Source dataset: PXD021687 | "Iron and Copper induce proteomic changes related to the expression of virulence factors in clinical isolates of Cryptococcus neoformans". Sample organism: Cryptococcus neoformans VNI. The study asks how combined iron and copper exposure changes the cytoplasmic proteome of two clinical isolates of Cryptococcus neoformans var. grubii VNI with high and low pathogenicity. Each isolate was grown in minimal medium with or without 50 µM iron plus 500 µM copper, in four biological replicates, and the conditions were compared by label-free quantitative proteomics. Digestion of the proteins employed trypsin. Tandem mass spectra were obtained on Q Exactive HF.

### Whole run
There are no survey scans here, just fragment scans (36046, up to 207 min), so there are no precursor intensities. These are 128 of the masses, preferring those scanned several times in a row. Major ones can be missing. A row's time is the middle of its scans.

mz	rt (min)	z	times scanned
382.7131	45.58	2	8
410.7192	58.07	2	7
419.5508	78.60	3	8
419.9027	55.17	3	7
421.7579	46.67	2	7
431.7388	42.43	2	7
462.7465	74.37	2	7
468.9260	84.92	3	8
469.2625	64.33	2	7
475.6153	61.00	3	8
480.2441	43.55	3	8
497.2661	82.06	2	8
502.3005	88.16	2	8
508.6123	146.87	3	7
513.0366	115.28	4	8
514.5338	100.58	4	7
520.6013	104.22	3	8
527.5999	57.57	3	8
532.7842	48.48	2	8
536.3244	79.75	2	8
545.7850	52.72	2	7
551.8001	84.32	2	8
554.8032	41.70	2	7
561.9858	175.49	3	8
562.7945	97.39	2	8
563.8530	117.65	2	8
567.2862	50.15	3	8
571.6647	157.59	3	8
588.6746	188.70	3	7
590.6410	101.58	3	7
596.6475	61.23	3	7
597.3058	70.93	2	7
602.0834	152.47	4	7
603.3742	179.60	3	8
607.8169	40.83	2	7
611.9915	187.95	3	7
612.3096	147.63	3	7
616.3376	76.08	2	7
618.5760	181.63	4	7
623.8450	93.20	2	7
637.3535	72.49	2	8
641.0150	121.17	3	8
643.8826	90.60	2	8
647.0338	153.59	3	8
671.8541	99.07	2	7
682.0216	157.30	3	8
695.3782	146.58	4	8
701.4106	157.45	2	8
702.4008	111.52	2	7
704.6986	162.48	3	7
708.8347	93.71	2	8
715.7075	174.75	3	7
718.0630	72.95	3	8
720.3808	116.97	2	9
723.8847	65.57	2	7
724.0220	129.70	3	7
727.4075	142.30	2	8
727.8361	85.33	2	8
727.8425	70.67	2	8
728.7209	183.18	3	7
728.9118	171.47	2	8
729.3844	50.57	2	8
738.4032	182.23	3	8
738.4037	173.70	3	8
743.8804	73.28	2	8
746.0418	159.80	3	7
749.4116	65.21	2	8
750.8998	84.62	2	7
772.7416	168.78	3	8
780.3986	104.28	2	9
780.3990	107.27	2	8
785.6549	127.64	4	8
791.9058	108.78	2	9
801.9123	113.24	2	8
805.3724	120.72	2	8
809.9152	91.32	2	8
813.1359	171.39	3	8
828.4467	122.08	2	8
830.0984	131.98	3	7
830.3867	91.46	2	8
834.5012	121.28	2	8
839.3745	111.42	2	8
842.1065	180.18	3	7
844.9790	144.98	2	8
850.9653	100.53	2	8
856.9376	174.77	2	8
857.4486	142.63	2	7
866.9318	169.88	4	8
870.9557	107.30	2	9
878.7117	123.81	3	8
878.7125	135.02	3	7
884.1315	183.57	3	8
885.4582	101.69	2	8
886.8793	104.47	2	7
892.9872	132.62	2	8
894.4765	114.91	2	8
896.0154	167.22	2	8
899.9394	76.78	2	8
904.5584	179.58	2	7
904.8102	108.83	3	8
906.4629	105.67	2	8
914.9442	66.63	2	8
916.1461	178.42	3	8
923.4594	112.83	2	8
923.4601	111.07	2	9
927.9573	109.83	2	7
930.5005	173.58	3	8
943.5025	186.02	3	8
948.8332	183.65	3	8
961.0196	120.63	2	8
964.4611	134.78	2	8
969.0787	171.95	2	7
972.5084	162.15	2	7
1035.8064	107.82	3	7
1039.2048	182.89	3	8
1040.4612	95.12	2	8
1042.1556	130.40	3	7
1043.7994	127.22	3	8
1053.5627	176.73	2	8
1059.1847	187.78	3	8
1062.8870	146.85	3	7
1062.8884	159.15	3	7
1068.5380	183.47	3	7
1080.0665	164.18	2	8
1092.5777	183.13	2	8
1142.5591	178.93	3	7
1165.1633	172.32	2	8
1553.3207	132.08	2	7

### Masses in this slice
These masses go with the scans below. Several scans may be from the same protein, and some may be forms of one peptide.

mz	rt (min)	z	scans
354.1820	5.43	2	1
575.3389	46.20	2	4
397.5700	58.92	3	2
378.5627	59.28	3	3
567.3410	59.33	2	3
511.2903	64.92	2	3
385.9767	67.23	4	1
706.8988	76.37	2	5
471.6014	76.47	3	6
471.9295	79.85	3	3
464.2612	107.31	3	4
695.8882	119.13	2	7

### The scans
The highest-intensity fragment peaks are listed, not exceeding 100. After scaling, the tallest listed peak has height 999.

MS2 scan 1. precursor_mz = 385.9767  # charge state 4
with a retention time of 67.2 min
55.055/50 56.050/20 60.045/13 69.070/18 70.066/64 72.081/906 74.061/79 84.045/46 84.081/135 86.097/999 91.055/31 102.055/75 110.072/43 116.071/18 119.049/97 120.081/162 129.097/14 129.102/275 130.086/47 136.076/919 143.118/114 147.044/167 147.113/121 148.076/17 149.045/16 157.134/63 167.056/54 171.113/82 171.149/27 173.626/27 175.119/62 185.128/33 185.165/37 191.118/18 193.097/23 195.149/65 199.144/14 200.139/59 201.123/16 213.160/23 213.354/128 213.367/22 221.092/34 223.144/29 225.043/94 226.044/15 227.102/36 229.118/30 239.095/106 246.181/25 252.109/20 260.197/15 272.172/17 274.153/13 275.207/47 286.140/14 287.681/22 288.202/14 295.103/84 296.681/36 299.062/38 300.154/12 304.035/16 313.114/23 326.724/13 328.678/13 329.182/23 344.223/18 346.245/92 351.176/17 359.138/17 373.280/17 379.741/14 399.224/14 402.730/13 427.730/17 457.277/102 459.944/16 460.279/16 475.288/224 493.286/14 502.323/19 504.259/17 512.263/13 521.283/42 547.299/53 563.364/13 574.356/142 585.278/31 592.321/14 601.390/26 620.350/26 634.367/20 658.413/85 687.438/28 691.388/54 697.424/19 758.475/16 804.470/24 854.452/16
Hits: {"YGLNHVVALVEAKK": 0.99}
Labelled peaks: 147.113: y1 | 74.061: y1++ | 275.207: y2 | 346.245: y3 | 173.626: y3++ | 475.288: y4 | 574.356: y5 | 287.681: y5++ | 687.438: y6 | 344.223: y6++ | 758.475: y7 | 379.741: y7++ | 459.944: y13+++ | 221.092: b2 | 585.278: b5 | 854.452: b8 | 427.730: b8++ | 129.102: y1-H2O | 130.086: y1-NH3 | 457.277: y4-H2O | 193.097: a2 | 143.118: GL-CO internal | 157.134: AL-CO internal | 171.113: GL internal | 171.149: VV-CO internal | 185.128: AL internal | 185.165: LV-CO internal | 199.144: VV internal | 200.139: AK internal | 201.123: VE-CO internal | 213.160: LV internal | 229.118: VE internal | 252.109: NH internal | 300.154: VEA internal | 329.182: EAK internal | 351.176: NHV internal | 72.081: V immonium | 84.045: E-H2O immonium | 84.081: K-NH3 immonium | 86.097: L/I immonium | 102.055: E immonium | 110.072: H immonium | 136.076: Y immonium | 460.279: y13+++ isotope

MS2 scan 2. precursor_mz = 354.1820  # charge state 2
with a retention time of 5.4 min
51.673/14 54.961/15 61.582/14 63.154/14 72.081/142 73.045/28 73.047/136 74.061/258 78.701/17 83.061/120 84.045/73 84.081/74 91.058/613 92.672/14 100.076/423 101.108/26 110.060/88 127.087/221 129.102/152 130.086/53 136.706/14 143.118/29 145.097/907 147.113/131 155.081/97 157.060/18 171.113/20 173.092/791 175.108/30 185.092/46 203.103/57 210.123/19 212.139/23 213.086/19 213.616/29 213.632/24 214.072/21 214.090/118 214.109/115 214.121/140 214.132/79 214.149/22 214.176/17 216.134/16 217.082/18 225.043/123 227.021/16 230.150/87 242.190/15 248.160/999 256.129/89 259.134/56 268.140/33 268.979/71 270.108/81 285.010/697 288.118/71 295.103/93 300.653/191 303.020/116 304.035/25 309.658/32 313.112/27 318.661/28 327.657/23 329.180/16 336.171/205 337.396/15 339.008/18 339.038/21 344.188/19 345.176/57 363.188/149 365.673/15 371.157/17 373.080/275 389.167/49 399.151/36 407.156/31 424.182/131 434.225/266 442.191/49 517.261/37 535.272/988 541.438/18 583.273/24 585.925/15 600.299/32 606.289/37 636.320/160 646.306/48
Hits: {"ATTADTK": 0.99}
Labelled peaks: 147.113: y1 | 248.160: y2 | 363.188: y3 | 434.225: y4 | 535.272: y5 | 268.140: y5++ | 636.320: y6 | 318.661: y6++ | 173.092: b2 | 345.176: b4 | 129.102: y1-H2O | 130.086: y1-NH3 | 230.150: y2-H2O | 517.261: y5-H2O | 259.134: y5-H2O++ | 309.658: y6-H2O++ | 155.081: b2-H2O | 256.129: b3-H2O | 442.191: b5-H2O | 145.097: a2 | 175.108: TT-CO internal | 185.092: TT-H2O internal | 203.103: TT internal | 217.082: DT internal | 270.108: TAD-H2O internal | 288.118: TAD internal | 389.167: TTAD internal | 74.061: T immonium | 84.081: K-NH3 immonium | 101.108: K immonium

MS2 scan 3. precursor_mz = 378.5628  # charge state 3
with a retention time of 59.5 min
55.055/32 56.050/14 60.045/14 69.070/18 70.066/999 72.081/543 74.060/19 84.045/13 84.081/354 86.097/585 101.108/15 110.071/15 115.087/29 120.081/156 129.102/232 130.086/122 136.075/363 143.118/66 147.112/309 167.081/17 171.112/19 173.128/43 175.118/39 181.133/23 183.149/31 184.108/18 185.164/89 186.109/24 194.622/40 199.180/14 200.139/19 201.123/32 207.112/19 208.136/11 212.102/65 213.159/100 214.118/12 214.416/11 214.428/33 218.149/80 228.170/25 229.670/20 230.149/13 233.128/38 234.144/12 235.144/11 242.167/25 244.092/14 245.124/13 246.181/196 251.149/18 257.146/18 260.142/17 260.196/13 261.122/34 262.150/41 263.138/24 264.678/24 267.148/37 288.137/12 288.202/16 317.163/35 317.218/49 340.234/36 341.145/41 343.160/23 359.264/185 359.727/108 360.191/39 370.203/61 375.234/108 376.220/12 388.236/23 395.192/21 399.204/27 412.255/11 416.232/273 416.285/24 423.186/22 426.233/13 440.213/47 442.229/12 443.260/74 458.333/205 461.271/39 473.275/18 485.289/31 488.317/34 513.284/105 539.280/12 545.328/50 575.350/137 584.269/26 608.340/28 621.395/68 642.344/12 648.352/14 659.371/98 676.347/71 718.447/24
Hits: {"KMGVPYVIVK": 0.99}
Labelled peaks: 147.112: y1 | 74.060: y1++ | 246.181: y2 | 359.264: y3 | 458.333: y4 | 229.670: y4++ | 621.395: y5 | 718.447: y6 | 359.727: y6++ | 260.142: b2 | 317.163: b3 | 416.232: b4 | 513.284: b5 | 257.146: b5++ | 676.347: b6 | 129.102: y1-H2O | 130.086: y1-NH3 | 228.170: y2-H2O | 399.204: b4-NH3 | 101.108: a1 | 388.236: a4 | 485.289: a5 | 648.352: a6 | 185.164: VI-CO internal | 213.159: VI internal | 233.128: PY-CO internal | 235.144: YV-CO internal | 261.122: PY internal | 263.138: YV internal | 288.137: MGV internal | 360.191: VPY internal | 376.220: YVI internal | 473.275: PYVI internal | 70.066: P immonium | 72.081: V immonium | 84.081: K-NH3 immonium | 86.097: L/I immonium | 136.075: Y immonium
Looks chimeric with: TKNVISLLSR/3 at m/z 377.57, with 175.118: y1 | 230.149: b2 | 262.150: y2 | 375.234: y3 | 443.260: b4 | 488.317: y4 | 575.350: y5

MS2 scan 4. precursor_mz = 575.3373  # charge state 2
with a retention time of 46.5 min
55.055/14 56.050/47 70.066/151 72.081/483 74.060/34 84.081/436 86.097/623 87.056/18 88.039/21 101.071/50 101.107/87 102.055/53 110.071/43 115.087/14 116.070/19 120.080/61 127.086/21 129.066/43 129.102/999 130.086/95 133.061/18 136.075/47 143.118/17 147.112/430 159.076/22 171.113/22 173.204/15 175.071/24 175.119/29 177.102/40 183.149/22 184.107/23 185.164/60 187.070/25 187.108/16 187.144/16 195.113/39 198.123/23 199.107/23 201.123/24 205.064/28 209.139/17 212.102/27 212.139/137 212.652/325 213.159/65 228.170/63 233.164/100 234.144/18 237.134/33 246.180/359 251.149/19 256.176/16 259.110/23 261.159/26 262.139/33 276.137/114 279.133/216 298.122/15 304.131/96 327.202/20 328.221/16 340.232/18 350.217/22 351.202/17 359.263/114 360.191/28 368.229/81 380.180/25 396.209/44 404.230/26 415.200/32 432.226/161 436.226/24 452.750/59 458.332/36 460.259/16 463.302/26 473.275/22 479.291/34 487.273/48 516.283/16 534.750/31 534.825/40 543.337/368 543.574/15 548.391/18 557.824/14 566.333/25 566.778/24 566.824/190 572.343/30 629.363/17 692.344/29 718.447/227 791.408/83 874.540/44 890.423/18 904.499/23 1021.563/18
Relative to scan 3, the neutral mass is about 15.99 Da heavier. Shared peaks include scan 3's y1, y2, y3, y4 and y6. Shifted by that mass: scan 3's b2 to 276.137, b4 to 432.226, b6 to 692.344.
Hits: {"KM(+15.99)GVPYVIVK": 0.99}
Labelled peaks: 147.112: y1 | 246.180: y2 | 359.263: y3 | 458.332: y4 | 718.447: y6 | 874.540: y8 | 1021.563: y9 | 276.137: b2 | 432.226: b4 | 692.344: b6 | 791.408: b7 | 396.209: b7++ | 904.499: b8 | 452.750: b8++ | 129.102: y1-H2O | 130.086: y1-NH3 | 228.170: y2-H2O | 212.139: b2-CH4SO | 259.110: b2-NH3 | 368.229: b4-CH4SO | 415.200: b4-NH3 | 101.107: a1 | 404.230: a4 | 543.337: p-CH4SO++ | 566.333: p-H2O++ | 566.824: p-NH3++ | 185.164: VI-CO internal | 205.064: M(+15.99)G internal | 213.159: VI internal | 304.131: M(+15.99)GV internal | 360.191: VPY internal | 473.275: PYVI internal | 572.343: PYVIV internal | 70.066: P immonium | 72.081: V immonium | 84.081: K-NH3 immonium | 86.097: L/I immonium | 136.075: Y immonium

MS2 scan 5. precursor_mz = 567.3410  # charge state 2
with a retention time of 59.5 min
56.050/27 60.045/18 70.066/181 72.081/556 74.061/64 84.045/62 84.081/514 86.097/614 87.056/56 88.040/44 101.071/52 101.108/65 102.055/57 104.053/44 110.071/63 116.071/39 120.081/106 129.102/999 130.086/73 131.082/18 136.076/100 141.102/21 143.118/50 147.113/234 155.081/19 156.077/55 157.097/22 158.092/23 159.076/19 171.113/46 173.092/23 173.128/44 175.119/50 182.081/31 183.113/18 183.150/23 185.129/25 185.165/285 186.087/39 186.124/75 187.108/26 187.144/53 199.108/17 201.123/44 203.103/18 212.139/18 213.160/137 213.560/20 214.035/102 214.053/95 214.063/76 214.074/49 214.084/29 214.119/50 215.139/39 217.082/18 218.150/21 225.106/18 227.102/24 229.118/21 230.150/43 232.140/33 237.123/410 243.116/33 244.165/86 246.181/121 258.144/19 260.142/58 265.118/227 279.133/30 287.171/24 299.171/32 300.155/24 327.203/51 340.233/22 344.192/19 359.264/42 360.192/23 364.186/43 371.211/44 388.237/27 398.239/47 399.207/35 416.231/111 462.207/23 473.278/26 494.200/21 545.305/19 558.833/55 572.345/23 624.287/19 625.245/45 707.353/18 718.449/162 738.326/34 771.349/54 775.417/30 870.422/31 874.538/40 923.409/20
The same neutral mass as scan 3, at another charge and at about the same time. Shared peaks include scan 3's b2, b4, y1, y2, y3 and y6.
Hits: {"KMGVPYVIVK": 0.99}
Labelled peaks: 147.113: y1 | 246.181: y2 | 359.264: y3 | 718.449: y6 | 874.538: y8 | 260.142: b2 | 416.231: b4 | 775.417: b7 | 129.102: y1-H2O | 130.086: y1-NH3 | 243.116: b2-NH3 | 399.207: b4-NH3 | 101.108: a1 | 388.237: a4 | 360.192: VPY internal | 473.278: PYVI internal | 572.345: PYVIV internal | 70.066: P immonium | 72.081: V immonium | 84.081: K-NH3 immonium | 86.097: L/I immonium | 104.053: M immonium | 136.076: Y immonium

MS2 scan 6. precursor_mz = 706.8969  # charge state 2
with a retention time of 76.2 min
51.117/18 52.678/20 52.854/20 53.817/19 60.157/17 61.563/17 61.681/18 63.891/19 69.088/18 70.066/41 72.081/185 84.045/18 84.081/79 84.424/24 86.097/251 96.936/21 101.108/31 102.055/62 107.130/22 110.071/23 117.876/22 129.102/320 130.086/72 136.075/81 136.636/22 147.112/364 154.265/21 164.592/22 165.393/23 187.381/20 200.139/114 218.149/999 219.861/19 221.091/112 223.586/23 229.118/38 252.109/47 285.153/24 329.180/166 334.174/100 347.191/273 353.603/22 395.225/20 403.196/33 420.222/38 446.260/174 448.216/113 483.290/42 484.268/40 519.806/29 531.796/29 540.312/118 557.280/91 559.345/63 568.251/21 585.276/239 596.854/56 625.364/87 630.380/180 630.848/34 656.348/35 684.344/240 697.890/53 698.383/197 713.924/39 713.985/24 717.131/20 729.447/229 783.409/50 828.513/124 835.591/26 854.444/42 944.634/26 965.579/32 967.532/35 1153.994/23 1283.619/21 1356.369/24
Compared with scan 1, this peptide measures about 128.10 Da lighter. Shared peaks include scan 1's b2, b5, b8 and y1. Moved by the same mass: scan 1's y3 to 218.149 (y2 here), y4 to 347.191 (y3 here), y5 to 446.260 (y4 here), y6 to 559.345 (y5 here), y7 to 630.380 (y6 here).
Hits: {"YGLNHVVALVEAK": 0.99}
Labelled peaks: 147.112: y1 | 218.149: y2 | 347.191: y3 | 446.260: y4 | 559.345: y5 | 630.380: y6 | 729.447: y7 | 828.513: y8 | 965.579: y9 | 483.290: y9++ | 540.312: y10++ | 596.854: y11++ | 625.364: y12++ | 221.091: b2 | 334.174: b3 | 448.216: b4 | 585.276: b5 | 684.344: b6 | 783.409: b7 | 854.444: b8 | 967.532: b9 | 484.268: b9++ | 129.102: y1-H2O | 130.086: y1-NH3 | 200.139: y2-H2O | 329.180: y3-H2O | 531.796: y10-NH3++ | 568.251: b5-NH3 | 420.222: a4 | 557.280: a5 | 656.348: a6 | 697.890: p-H2O++ | 698.383: p-NH3++ | 229.118: VE internal | 252.109: NH internal | 285.153: GLN internal | 72.081: V immonium | 84.045: E-H2O immonium | 84.081: K-NH3 immonium | 86.097: L/I immonium | 101.108: K immonium | 102.055: E immonium | 110.071: H immonium | 136.075: Y immonium

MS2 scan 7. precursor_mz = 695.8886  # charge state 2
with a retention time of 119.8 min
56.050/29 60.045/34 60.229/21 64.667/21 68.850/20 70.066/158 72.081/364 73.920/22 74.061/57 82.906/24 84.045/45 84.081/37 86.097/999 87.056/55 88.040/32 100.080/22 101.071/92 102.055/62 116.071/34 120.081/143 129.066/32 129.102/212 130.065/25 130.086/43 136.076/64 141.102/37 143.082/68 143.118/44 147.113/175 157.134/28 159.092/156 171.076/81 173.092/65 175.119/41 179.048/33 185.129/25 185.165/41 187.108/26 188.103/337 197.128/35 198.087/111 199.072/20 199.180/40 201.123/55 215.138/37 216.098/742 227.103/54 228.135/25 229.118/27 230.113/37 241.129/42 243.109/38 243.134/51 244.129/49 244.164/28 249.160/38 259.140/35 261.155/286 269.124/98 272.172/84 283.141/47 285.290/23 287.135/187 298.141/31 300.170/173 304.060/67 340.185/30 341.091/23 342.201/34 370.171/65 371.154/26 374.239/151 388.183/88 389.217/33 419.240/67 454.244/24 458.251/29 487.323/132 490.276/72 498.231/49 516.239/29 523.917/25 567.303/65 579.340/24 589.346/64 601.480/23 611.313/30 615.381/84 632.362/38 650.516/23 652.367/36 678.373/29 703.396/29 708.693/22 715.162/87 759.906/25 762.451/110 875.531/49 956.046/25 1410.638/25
Hits: {"NTATQLFQLLNK": 0.99}
Labelled peaks: 147.113: y1 | 261.155: y2 | 374.239: y3 | 487.323: y4 | 615.381: y5 | 762.451: y6 | 875.531: y7 | 216.098: b2 | 287.135: b3 | 388.183: b4 | 516.239: b5 | 129.102: y1-H2O | 130.086: y1-NH3 | 244.129: y2-NH3 | 579.340: y10-H2O++ | 198.087: b2-H2O | 199.072: b2-NH3 | 269.124: b3-H2O | 370.171: b4-H2O | 371.154: b4-NH3 | 498.231: b5-H2O | 611.313: b6-H2O | 87.056: a1 | 188.103: a2 | 259.140: a3 | 173.092: TA internal | 228.135: LN internal | 230.113: TQ internal | 389.217: QLF internal | 74.061: T immonium | 84.045: Q-NH3 immonium | 84.081: K-NH3 immonium | 86.097: L/I immonium | 101.071: Q immonium | 120.081: F immonium

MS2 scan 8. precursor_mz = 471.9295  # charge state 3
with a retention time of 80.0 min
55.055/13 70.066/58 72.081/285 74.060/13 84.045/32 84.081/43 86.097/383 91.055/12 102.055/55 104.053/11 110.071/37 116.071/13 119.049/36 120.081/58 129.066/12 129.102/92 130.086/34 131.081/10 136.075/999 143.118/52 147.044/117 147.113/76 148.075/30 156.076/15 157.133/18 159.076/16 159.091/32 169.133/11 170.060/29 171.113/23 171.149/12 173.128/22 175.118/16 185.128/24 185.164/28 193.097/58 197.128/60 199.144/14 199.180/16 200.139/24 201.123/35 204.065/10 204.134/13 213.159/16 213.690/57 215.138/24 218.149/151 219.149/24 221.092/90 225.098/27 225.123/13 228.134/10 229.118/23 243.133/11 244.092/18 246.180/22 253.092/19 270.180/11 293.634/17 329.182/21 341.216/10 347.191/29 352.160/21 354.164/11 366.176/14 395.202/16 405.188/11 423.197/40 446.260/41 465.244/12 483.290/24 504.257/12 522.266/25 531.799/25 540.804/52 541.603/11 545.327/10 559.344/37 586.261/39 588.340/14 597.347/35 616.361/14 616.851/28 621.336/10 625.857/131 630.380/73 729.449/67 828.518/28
Relative to scan 6, the neutral mass is about 0.99 Da heavier. The peaks in common include that scan's y2, y3, y4, y5, y6, y7, y8 and y9++. Moved by the same mass, divided by the ion's charge: that scan's b5 to 586.261, y10++ to 540.804, y11++ to 597.347, y12++ to 625.857.
Hits: {"YGLN(+0.98)HVVALVEAK": 0.99}
Labelled peaks: 147.113: y1 | 74.060: y1++ | 218.149: y2 | 347.191: y3 | 446.260: y4 | 559.344: y5 | 630.380: y6 | 729.449: y7 | 828.518: y8 | 483.290: y9++ | 540.804: y10++ | 597.347: y11++ | 625.857: y12++ | 221.092: b2 | 586.261: b5 | 293.634: b5++ | 129.102: y1-H2O | 130.086: y1-NH3 | 200.139: y2-H2O | 201.123: y2-NH3 | 329.182: y3-H2O | 531.799: y10-H2O++ | 588.340: y11-H2O++ | 616.851: y12-H2O++ | 193.097: a2 | 143.118: GL-CO internal | 157.133: AL-CO internal | 171.113: GL internal | 171.149: VV-CO internal | 185.128: AL internal | 185.164: LV-CO internal | 199.144: VV internal | 213.159: LV internal | 225.098: N(+0.98)H-CO internal | 229.118: LN(+0.98) internal | 253.092: N(+0.98)H internal | 270.180: VVA internal | 352.160: N(+0.98)HV internal | 366.176: LN(+0.98)H internal | 423.197: GLN(+0.98)H internal | 465.244: LN(+0.98)HV internal | 72.081: V immonium | 84.045: E-H2O immonium | 84.081: K-NH3 immonium | 86.097: L/I immonium | 102.055: E immonium | 110.071: H immonium | 136.075: Y immonium

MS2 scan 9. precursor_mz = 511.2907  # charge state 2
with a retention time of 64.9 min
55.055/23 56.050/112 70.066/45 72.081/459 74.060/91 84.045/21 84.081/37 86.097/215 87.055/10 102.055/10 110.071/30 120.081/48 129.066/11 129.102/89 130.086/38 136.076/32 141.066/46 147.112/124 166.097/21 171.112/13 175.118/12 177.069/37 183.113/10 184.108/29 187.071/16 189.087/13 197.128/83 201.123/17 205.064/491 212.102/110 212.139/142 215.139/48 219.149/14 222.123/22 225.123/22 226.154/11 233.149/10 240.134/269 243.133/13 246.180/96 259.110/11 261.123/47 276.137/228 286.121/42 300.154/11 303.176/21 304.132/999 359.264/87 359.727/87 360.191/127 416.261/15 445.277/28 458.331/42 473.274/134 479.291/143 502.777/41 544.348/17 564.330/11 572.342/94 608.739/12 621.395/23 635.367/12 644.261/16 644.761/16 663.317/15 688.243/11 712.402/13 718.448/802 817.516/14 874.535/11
Against scan 4, the neutral mass is about 128.09 Da lighter. Recurring here: scan 4's y1, y2, y3, y4, y6 and y8. Shifted by that mass: scan 4's b4 to 304.132 (b3 here), b7 to 663.317 (b6 here).
Hits: {"M(+15.99)GVPYVIVK": 0.99}
Labelled peaks: 147.112: y1 | 246.180: y2 | 359.264: y3 | 458.331: y4 | 621.395: y5 | 718.448: y6 | 359.727: y6++ | 817.516: y7 | 874.535: y8 | 205.064: b2 | 304.132: b3 | 663.317: b6 | 129.102: y1-H2O | 130.086: y1-NH3 | 141.066: b2-CH4SO | 240.134: b3-CH4SO | 286.121: b3-H2O | 712.402: b7-CH4SO | 177.069: a2 | 276.137: a3 | 479.291: p-CH4SO++ | 502.777: p-NH3++ | 197.128: VP internal | 261.123: PY internal | 360.191: VPY internal | 473.274: PYVI internal | 572.342: PYVIV internal | 70.066: P immonium | 72.081: V immonium | 84.081: K-NH3 immonium | 86.097: L/I immonium | 136.076: Y immonium

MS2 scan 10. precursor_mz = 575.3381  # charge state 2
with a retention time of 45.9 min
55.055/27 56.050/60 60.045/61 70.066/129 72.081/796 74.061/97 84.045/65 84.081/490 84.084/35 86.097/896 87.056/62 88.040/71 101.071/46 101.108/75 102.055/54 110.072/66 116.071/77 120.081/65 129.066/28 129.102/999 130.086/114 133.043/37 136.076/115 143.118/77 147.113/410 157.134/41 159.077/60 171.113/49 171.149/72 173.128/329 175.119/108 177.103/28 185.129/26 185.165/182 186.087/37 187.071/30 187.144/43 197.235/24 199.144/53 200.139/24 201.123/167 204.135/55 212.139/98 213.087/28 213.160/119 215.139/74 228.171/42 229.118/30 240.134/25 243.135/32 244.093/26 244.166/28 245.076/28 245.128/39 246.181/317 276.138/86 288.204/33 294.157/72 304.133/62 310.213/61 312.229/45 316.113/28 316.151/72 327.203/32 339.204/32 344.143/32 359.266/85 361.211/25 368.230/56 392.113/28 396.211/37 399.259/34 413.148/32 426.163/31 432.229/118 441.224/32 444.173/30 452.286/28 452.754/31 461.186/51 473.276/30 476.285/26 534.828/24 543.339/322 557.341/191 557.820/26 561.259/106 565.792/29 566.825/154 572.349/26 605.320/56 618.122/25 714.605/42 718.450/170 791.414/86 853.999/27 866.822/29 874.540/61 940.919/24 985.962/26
Same precursor as scan 4. Recurring here: scan 4's b7, b7++, b8++, y1, y2, y3, y6 and y8.
Hits: {"KM(+15.99)GVPYVIVK": 0.99}
Labelled peaks: 147.113: y1 | 246.181: y2 | 359.266: y3 | 718.450: y6 | 874.540: y8 | 276.138: b2 | 432.229: b4 | 791.414: b7 | 396.211: b7++ | 452.754: b8++ | 129.102: y1-H2O | 130.086: y1-NH3 | 228.171: y2-H2O | 212.139: b2-CH4SO | 368.230: b4-CH4SO | 101.108: a1 | 543.339: p-CH4SO++ | 566.825: p-NH3++ | 304.133: M(+15.99)GV internal | 312.229: VIV internal | 473.276: PYVI internal | 572.349: PYVIV internal | 70.066: P immonium | 72.081: V immonium | 84.081: K-NH3 immonium | 86.097: L/I immonium | 136.076: Y immonium

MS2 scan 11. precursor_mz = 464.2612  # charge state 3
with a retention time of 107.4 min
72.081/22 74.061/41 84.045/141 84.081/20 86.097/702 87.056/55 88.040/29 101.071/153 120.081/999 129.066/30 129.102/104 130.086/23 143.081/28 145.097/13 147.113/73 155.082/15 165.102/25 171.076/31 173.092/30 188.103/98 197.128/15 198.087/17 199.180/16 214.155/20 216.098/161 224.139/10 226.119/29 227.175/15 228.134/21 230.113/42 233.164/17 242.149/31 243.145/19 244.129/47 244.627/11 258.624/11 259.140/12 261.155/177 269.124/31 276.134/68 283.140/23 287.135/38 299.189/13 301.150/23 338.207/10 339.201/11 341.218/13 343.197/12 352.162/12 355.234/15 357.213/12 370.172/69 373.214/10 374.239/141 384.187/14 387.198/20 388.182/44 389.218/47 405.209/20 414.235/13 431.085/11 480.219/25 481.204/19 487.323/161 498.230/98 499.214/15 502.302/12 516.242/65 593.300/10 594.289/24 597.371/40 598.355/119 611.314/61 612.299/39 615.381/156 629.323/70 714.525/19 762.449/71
Same neutral mass as scan 7, in a different charge state, but 12 min earlier. Recurring here: scan 7's b4, b5, y1, y2, y3, y4, y5 and y6.
Hits: {"NTATQLFQLLNK": 0.99}
Labelled peaks: 147.113: y1 | 74.061: y1++ | 261.155: y2 | 374.239: y3 | 487.323: y4 | 615.381: y5 | 762.449: y6 | 502.302: y8++ | 216.098: b2 | 287.135: b3 | 388.182: b4 | 516.242: b5 | 629.323: b6 | 129.102: y1-H2O | 130.086: y1-NH3 | 243.145: y2-H2O | 244.129: y2-NH3 | 357.213: y3-NH3 | 598.355: y5-NH3 | 373.214: y6-NH3++ | 198.087: b2-H2O | 269.124: b3-H2O | 370.172: b4-H2O | 498.230: b5-H2O | 499.214: b5-NH3 | 611.314: b6-H2O | 612.299: b6-NH3 | 87.056: a1 | 188.103: a2 | 259.140: a3 | 145.097: TA-CO internal | 155.082: TA-H2O internal | 173.092: TA internal | 199.180: LL-CO internal | 214.155: QL-CO internal | 227.175: LL internal | 228.134: LN internal | 230.113: TQ internal | 242.149: QL internal | 276.134: FQ internal | 283.140: ATQ-H2O internal | 301.150: ATQ internal | 341.218: LLN internal | 343.197: TQL internal | 355.234: QLL internal | 389.218: QLF internal | 414.235: ATQL internal | 84.045: Q-NH3 immonium | 84.081: K-NH3 immonium | 86.097: L/I immonium | 101.071: Q immonium | 120.081: F immonium

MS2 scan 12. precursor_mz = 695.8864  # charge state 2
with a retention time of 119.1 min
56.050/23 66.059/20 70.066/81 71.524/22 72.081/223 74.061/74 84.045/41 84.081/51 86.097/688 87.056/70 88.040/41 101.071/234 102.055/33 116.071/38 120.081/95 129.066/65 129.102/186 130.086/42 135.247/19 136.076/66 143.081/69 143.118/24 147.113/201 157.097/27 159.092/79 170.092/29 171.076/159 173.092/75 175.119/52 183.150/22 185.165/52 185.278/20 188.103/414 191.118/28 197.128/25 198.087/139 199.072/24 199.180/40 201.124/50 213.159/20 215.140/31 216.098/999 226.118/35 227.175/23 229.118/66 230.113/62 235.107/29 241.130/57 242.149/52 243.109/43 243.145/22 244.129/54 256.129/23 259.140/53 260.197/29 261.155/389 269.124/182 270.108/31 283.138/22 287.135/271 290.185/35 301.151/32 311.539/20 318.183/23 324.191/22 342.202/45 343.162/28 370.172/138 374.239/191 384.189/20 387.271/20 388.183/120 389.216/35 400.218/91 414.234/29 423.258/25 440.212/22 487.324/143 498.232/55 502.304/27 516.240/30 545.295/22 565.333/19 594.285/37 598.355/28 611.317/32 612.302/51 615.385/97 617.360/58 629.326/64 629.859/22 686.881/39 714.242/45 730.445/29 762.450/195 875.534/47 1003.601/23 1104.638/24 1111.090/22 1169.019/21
Same neutral mass as scan 11, in a different charge state, but 12 min later. Shared peaks include that scan's b6, y1, y2, y3, y4, y5, y6 and y8++.
Hits: {"NTATQLFQLLNK": 0.99}
Labelled peaks: 147.113: y1 | 261.155: y2 | 374.239: y3 | 487.324: y4 | 615.385: y5 | 762.450: y6 | 875.534: y7 | 1003.601: y8 | 502.304: y8++ | 1104.638: y9 | 216.098: b2 | 287.135: b3 | 388.183: b4 | 516.240: b5 | 629.326: b6 | 129.102: y1-H2O | 130.086: y1-NH3 | 243.145: y2-H2O | 244.129: y2-NH3 | 598.355: y5-NH3 | 629.859: y11-H2O++ | 198.087: b2-H2O | 199.072: b2-NH3 | 269.124: b3-H2O | 270.108: b3-NH3 | 370.172: b4-H2O | 498.232: b5-H2O | 611.317: b6-H2O | 612.302: b6-NH3 | 87.056: a1 | 188.103: a2 | 259.140: a3 | 686.881: p-H2O++ | 173.092: TA internal | 199.180: LL-CO internal | 227.175: LL internal | 230.113: TQ internal | 242.149: QL internal | 283.138: ATQ-H2O internal | 301.151: ATQ internal | 389.216: QLF internal | 414.234: ATQL internal | 74.061: T immonium | 84.045: Q-NH3 immonium | 84.081: K-NH3 immonium | 86.097: L/I immonium | 101.071: Q immonium | 120.081: F immonium

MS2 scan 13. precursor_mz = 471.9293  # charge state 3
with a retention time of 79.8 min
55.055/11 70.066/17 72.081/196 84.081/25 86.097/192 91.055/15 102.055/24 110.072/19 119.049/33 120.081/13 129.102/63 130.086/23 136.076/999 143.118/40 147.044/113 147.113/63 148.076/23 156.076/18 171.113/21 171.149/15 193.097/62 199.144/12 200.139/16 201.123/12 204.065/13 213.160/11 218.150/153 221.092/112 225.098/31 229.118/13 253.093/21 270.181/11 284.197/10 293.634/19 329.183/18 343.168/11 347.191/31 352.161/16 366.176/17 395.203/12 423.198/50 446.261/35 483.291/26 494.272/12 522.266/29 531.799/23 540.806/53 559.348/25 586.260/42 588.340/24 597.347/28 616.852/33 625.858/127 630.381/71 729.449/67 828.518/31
Same precursor as scan 8 and at about the same time. Recurring here: scan 8's y5, y6, y7, y8, y9++, y10++, y11++ and y12++.
Hits: {"YGLN(+0.98)HVVALVEAK": 0.99}
Labelled peaks: 147.113: y1 | 218.150: y2 | 347.191: y3 | 446.261: y4 | 559.348: y5 | 630.381: y6 | 729.449: y7 | 828.518: y8 | 483.291: y9++ | 540.806: y10++ | 597.347: y11++ | 625.858: y12++ | 221.092: b2 | 586.260: b5 | 293.634: b5++ | 343.168: b6++ | 129.102: y1-H2O | 130.086: y1-NH3 | 200.139: y2-H2O | 201.123: y2-NH3 | 329.183: y3-H2O | 531.799: y10-H2O++ | 588.340: y11-H2O++ | 616.852: y12-H2O++ | 193.097: a2 | 143.118: GL-CO internal | 171.113: GL internal | 171.149: VV-CO internal | 199.144: VV internal | 213.160: LV internal | 225.098: N(+0.98)H-CO internal | 229.118: LN(+0.98) internal | 253.093: N(+0.98)H internal | 270.181: VVA internal | 284.197: VAL internal | 352.161: N(+0.98)HV internal | 366.176: LN(+0.98)H internal | 423.198: GLN(+0.98)H internal | 72.081: V immonium | 84.081: K-NH3 immonium | 86.097: L/I immonium | 102.055: E immonium | 110.072: H immonium | 136.076: Y immonium

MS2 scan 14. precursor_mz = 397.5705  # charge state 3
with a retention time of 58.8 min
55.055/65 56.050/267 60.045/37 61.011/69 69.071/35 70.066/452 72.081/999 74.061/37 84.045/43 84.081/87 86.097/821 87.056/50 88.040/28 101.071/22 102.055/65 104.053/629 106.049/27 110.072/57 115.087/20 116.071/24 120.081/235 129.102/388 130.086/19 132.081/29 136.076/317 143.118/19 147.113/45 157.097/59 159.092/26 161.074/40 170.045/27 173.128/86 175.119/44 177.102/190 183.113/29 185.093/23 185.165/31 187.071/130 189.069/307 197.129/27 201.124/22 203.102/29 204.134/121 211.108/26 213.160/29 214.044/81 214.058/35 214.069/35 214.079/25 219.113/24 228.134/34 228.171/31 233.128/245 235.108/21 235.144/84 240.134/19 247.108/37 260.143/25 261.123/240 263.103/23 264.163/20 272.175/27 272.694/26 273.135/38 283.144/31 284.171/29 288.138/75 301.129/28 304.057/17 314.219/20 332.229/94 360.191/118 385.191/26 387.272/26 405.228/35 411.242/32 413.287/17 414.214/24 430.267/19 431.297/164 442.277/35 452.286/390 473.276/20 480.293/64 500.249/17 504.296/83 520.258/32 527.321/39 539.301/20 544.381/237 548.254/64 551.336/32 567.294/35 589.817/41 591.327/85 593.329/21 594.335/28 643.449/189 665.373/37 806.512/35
Hits: {"MGVPYVIVKGK": 0.99}
Labelled peaks: 147.113: y1 | 74.061: y1++ | 204.134: y2 | 332.229: y3 | 431.297: y4 | 544.381: y5 | 272.694: y5++ | 643.449: y6 | 806.512: y7 | 452.286: y8++ | 189.069: b2 | 288.138: b3 | 385.191: b4 | 548.254: b5 | 129.102: y1-H2O | 130.086: y1-NH3 | 314.219: y3-H2O | 413.287: y4-H2O | 161.074: a2 | 260.143: a3 | 520.258: a5 | 157.097: GV internal | 185.165: VI-CO internal | 197.129: VP internal | 213.160: VI internal | 228.171: VK internal | 233.128: PY-CO internal | 261.123: PY internal | 360.191: VPY internal | 473.276: PYVI internal | 70.066: P immonium | 72.081: V immonium | 84.081: K-NH3 immonium | 86.097: L/I immonium | 104.053: M immonium | 136.076: Y immonium
Looks chimeric with: INWIANPVHK/3 at m/z 397.89, with 228.134: b2 | 284.171: y2 | 414.214: b3 | 480.293: y4 | 594.335: y5 | 665.373: y6

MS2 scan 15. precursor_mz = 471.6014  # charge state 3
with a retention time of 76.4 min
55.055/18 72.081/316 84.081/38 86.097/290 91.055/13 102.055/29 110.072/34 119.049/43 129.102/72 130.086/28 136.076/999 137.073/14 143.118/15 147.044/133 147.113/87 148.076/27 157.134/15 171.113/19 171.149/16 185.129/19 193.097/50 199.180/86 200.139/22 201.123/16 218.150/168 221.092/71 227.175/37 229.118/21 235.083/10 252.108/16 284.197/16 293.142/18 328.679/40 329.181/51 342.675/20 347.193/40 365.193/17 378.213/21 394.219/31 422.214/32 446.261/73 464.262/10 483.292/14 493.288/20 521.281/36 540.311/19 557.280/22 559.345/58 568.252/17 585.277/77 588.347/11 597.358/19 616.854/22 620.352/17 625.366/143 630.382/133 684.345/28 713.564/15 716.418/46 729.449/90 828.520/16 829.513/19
Same neutral mass as scan 6, in a different charge state and at about the same time. Recurring here: scan 6's y4, y5, y6, y7, y8, y9++, y10++ and y12++.
Hits: {"YGLNHVVALVEAK": 0.99}
Labelled peaks: 147.113: y1 | 218.150: y2 | 347.193: y3 | 446.261: y4 | 559.345: y5 | 630.382: y6 | 729.449: y7 | 828.520: y8 | 483.292: y9++ | 540.311: y10++ | 625.366: y12++ | 221.092: b2 | 585.277: b5 | 293.142: b5++ | 684.345: b6 | 342.675: b6++ | 129.102: y1-H2O | 130.086: y1-NH3 | 200.139: y2-H2O | 201.123: y2-NH3 | 329.181: y3-H2O | 588.347: y11-NH3++ | 616.854: y12-NH3++ | 568.252: b5-NH3 | 193.097: a2 | 557.280: a5 | 143.118: GL-CO internal | 157.134: AL-CO internal | 171.113: GL internal | 185.129: AL internal | 229.118: VE internal | 252.108: NH internal | 284.197: VAL internal | 365.193: LNH internal | 422.214: GLNH internal | 464.262: LNHV internal | 72.081: V immonium | 84.081: K-NH3 immonium | 86.097: L/I immonium | 102.055: E immonium | 110.072: H immonium | 136.076: Y immonium

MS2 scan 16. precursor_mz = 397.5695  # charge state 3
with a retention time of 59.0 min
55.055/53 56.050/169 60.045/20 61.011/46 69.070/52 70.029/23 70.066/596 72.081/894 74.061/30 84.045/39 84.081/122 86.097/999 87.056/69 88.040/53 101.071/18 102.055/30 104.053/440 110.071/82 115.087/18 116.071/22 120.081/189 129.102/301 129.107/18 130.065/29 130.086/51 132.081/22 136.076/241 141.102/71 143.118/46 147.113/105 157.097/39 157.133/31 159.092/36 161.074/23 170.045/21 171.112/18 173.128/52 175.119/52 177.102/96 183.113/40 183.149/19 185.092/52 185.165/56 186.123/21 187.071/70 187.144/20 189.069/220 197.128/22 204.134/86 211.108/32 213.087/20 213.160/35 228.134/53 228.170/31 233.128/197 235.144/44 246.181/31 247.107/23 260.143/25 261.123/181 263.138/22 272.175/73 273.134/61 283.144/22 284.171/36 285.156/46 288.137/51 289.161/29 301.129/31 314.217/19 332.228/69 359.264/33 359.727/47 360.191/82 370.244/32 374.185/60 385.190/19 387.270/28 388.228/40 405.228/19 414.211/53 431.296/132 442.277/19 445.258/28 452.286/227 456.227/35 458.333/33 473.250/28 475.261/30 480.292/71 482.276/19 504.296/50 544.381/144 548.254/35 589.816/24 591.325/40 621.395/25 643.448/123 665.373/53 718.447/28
The same precursor as scan 14 and at about the same time. Recurring here: scan 14's y1, y1++, y2, y3, y4, y5, y6 and y8++.
Hits: {"MGVPYVIVKGK": 0.99}
Labelled peaks: 147.113: y1 | 74.061: y1++ | 204.134: y2 | 332.228: y3 | 431.296: y4 | 544.381: y5 | 643.448: y6 | 452.286: y8++ | 189.069: b2 | 288.137: b3 | 385.190: b4 | 548.254: b5 | 129.102: y1-H2O | 130.086: y1-NH3 | 186.123: y2-H2O | 314.217: y3-H2O | 161.074: a2 | 260.143: a3 | 157.097: GV internal | 185.165: VI-CO internal | 197.128: VP internal | 213.160: VI internal | 228.170: VK internal | 233.128: PY-CO internal | 235.144: YV-CO internal | 261.123: PY internal | 263.138: YV internal | 360.191: VPY internal | 70.066: P immonium | 72.081: V immonium | 84.081: K-NH3 immonium | 86.097: L/I immonium | 104.053: M immonium | 136.076: Y immonium

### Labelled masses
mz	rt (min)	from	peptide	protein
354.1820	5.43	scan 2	ATTADTK	60S ribosomal protein L8 (J9VX05)
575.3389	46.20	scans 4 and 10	KM(+15.99)GVPYVIVK	60S ribosomal protein L8 (J9VX05)
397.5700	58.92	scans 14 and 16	MGVPYVIVKGK	60S ribosomal protein L8 (J9VX05)
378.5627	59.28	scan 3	KMGVPYVIVK	60S ribosomal protein L8 (J9VX05)
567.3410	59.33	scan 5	KMGVPYVIVK	60S ribosomal protein L8 (J9VX05)
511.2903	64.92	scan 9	M(+15.99)GVPYVIVK	60S ribosomal protein L8 (J9VX05)
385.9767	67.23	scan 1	YGLNHVVALVEAKK	60S ribosomal protein L8 (J9VX05)
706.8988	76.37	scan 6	YGLNHVVALVEAK	60S ribosomal protein L8 (J9VX05)
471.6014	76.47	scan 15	YGLNHVVALVEAK	60S ribosomal protein L8 (J9VX05)
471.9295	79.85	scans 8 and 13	YGLN(+0.98)HVVALVEAK	60S ribosomal protein L8 (J9VX05)
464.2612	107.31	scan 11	NTATQLFQLLNK	60S ribosomal protein L8 (J9VX05)
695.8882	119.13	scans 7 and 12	NTATQLFQLLNK	60S ribosomal protein L8 (J9VX05)

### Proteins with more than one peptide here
- Scans 1, 2, 3, 4, 5, 6, 7, 8, 9, 10, 11, 12, 13, 14, 15 and 16: 7 peptides of 60S ribosomal protein L8 (CNAG_05555, J9VX05). These scans cover residues 85-96, 123-129, 136-149 and 174-185 of its 266 residues.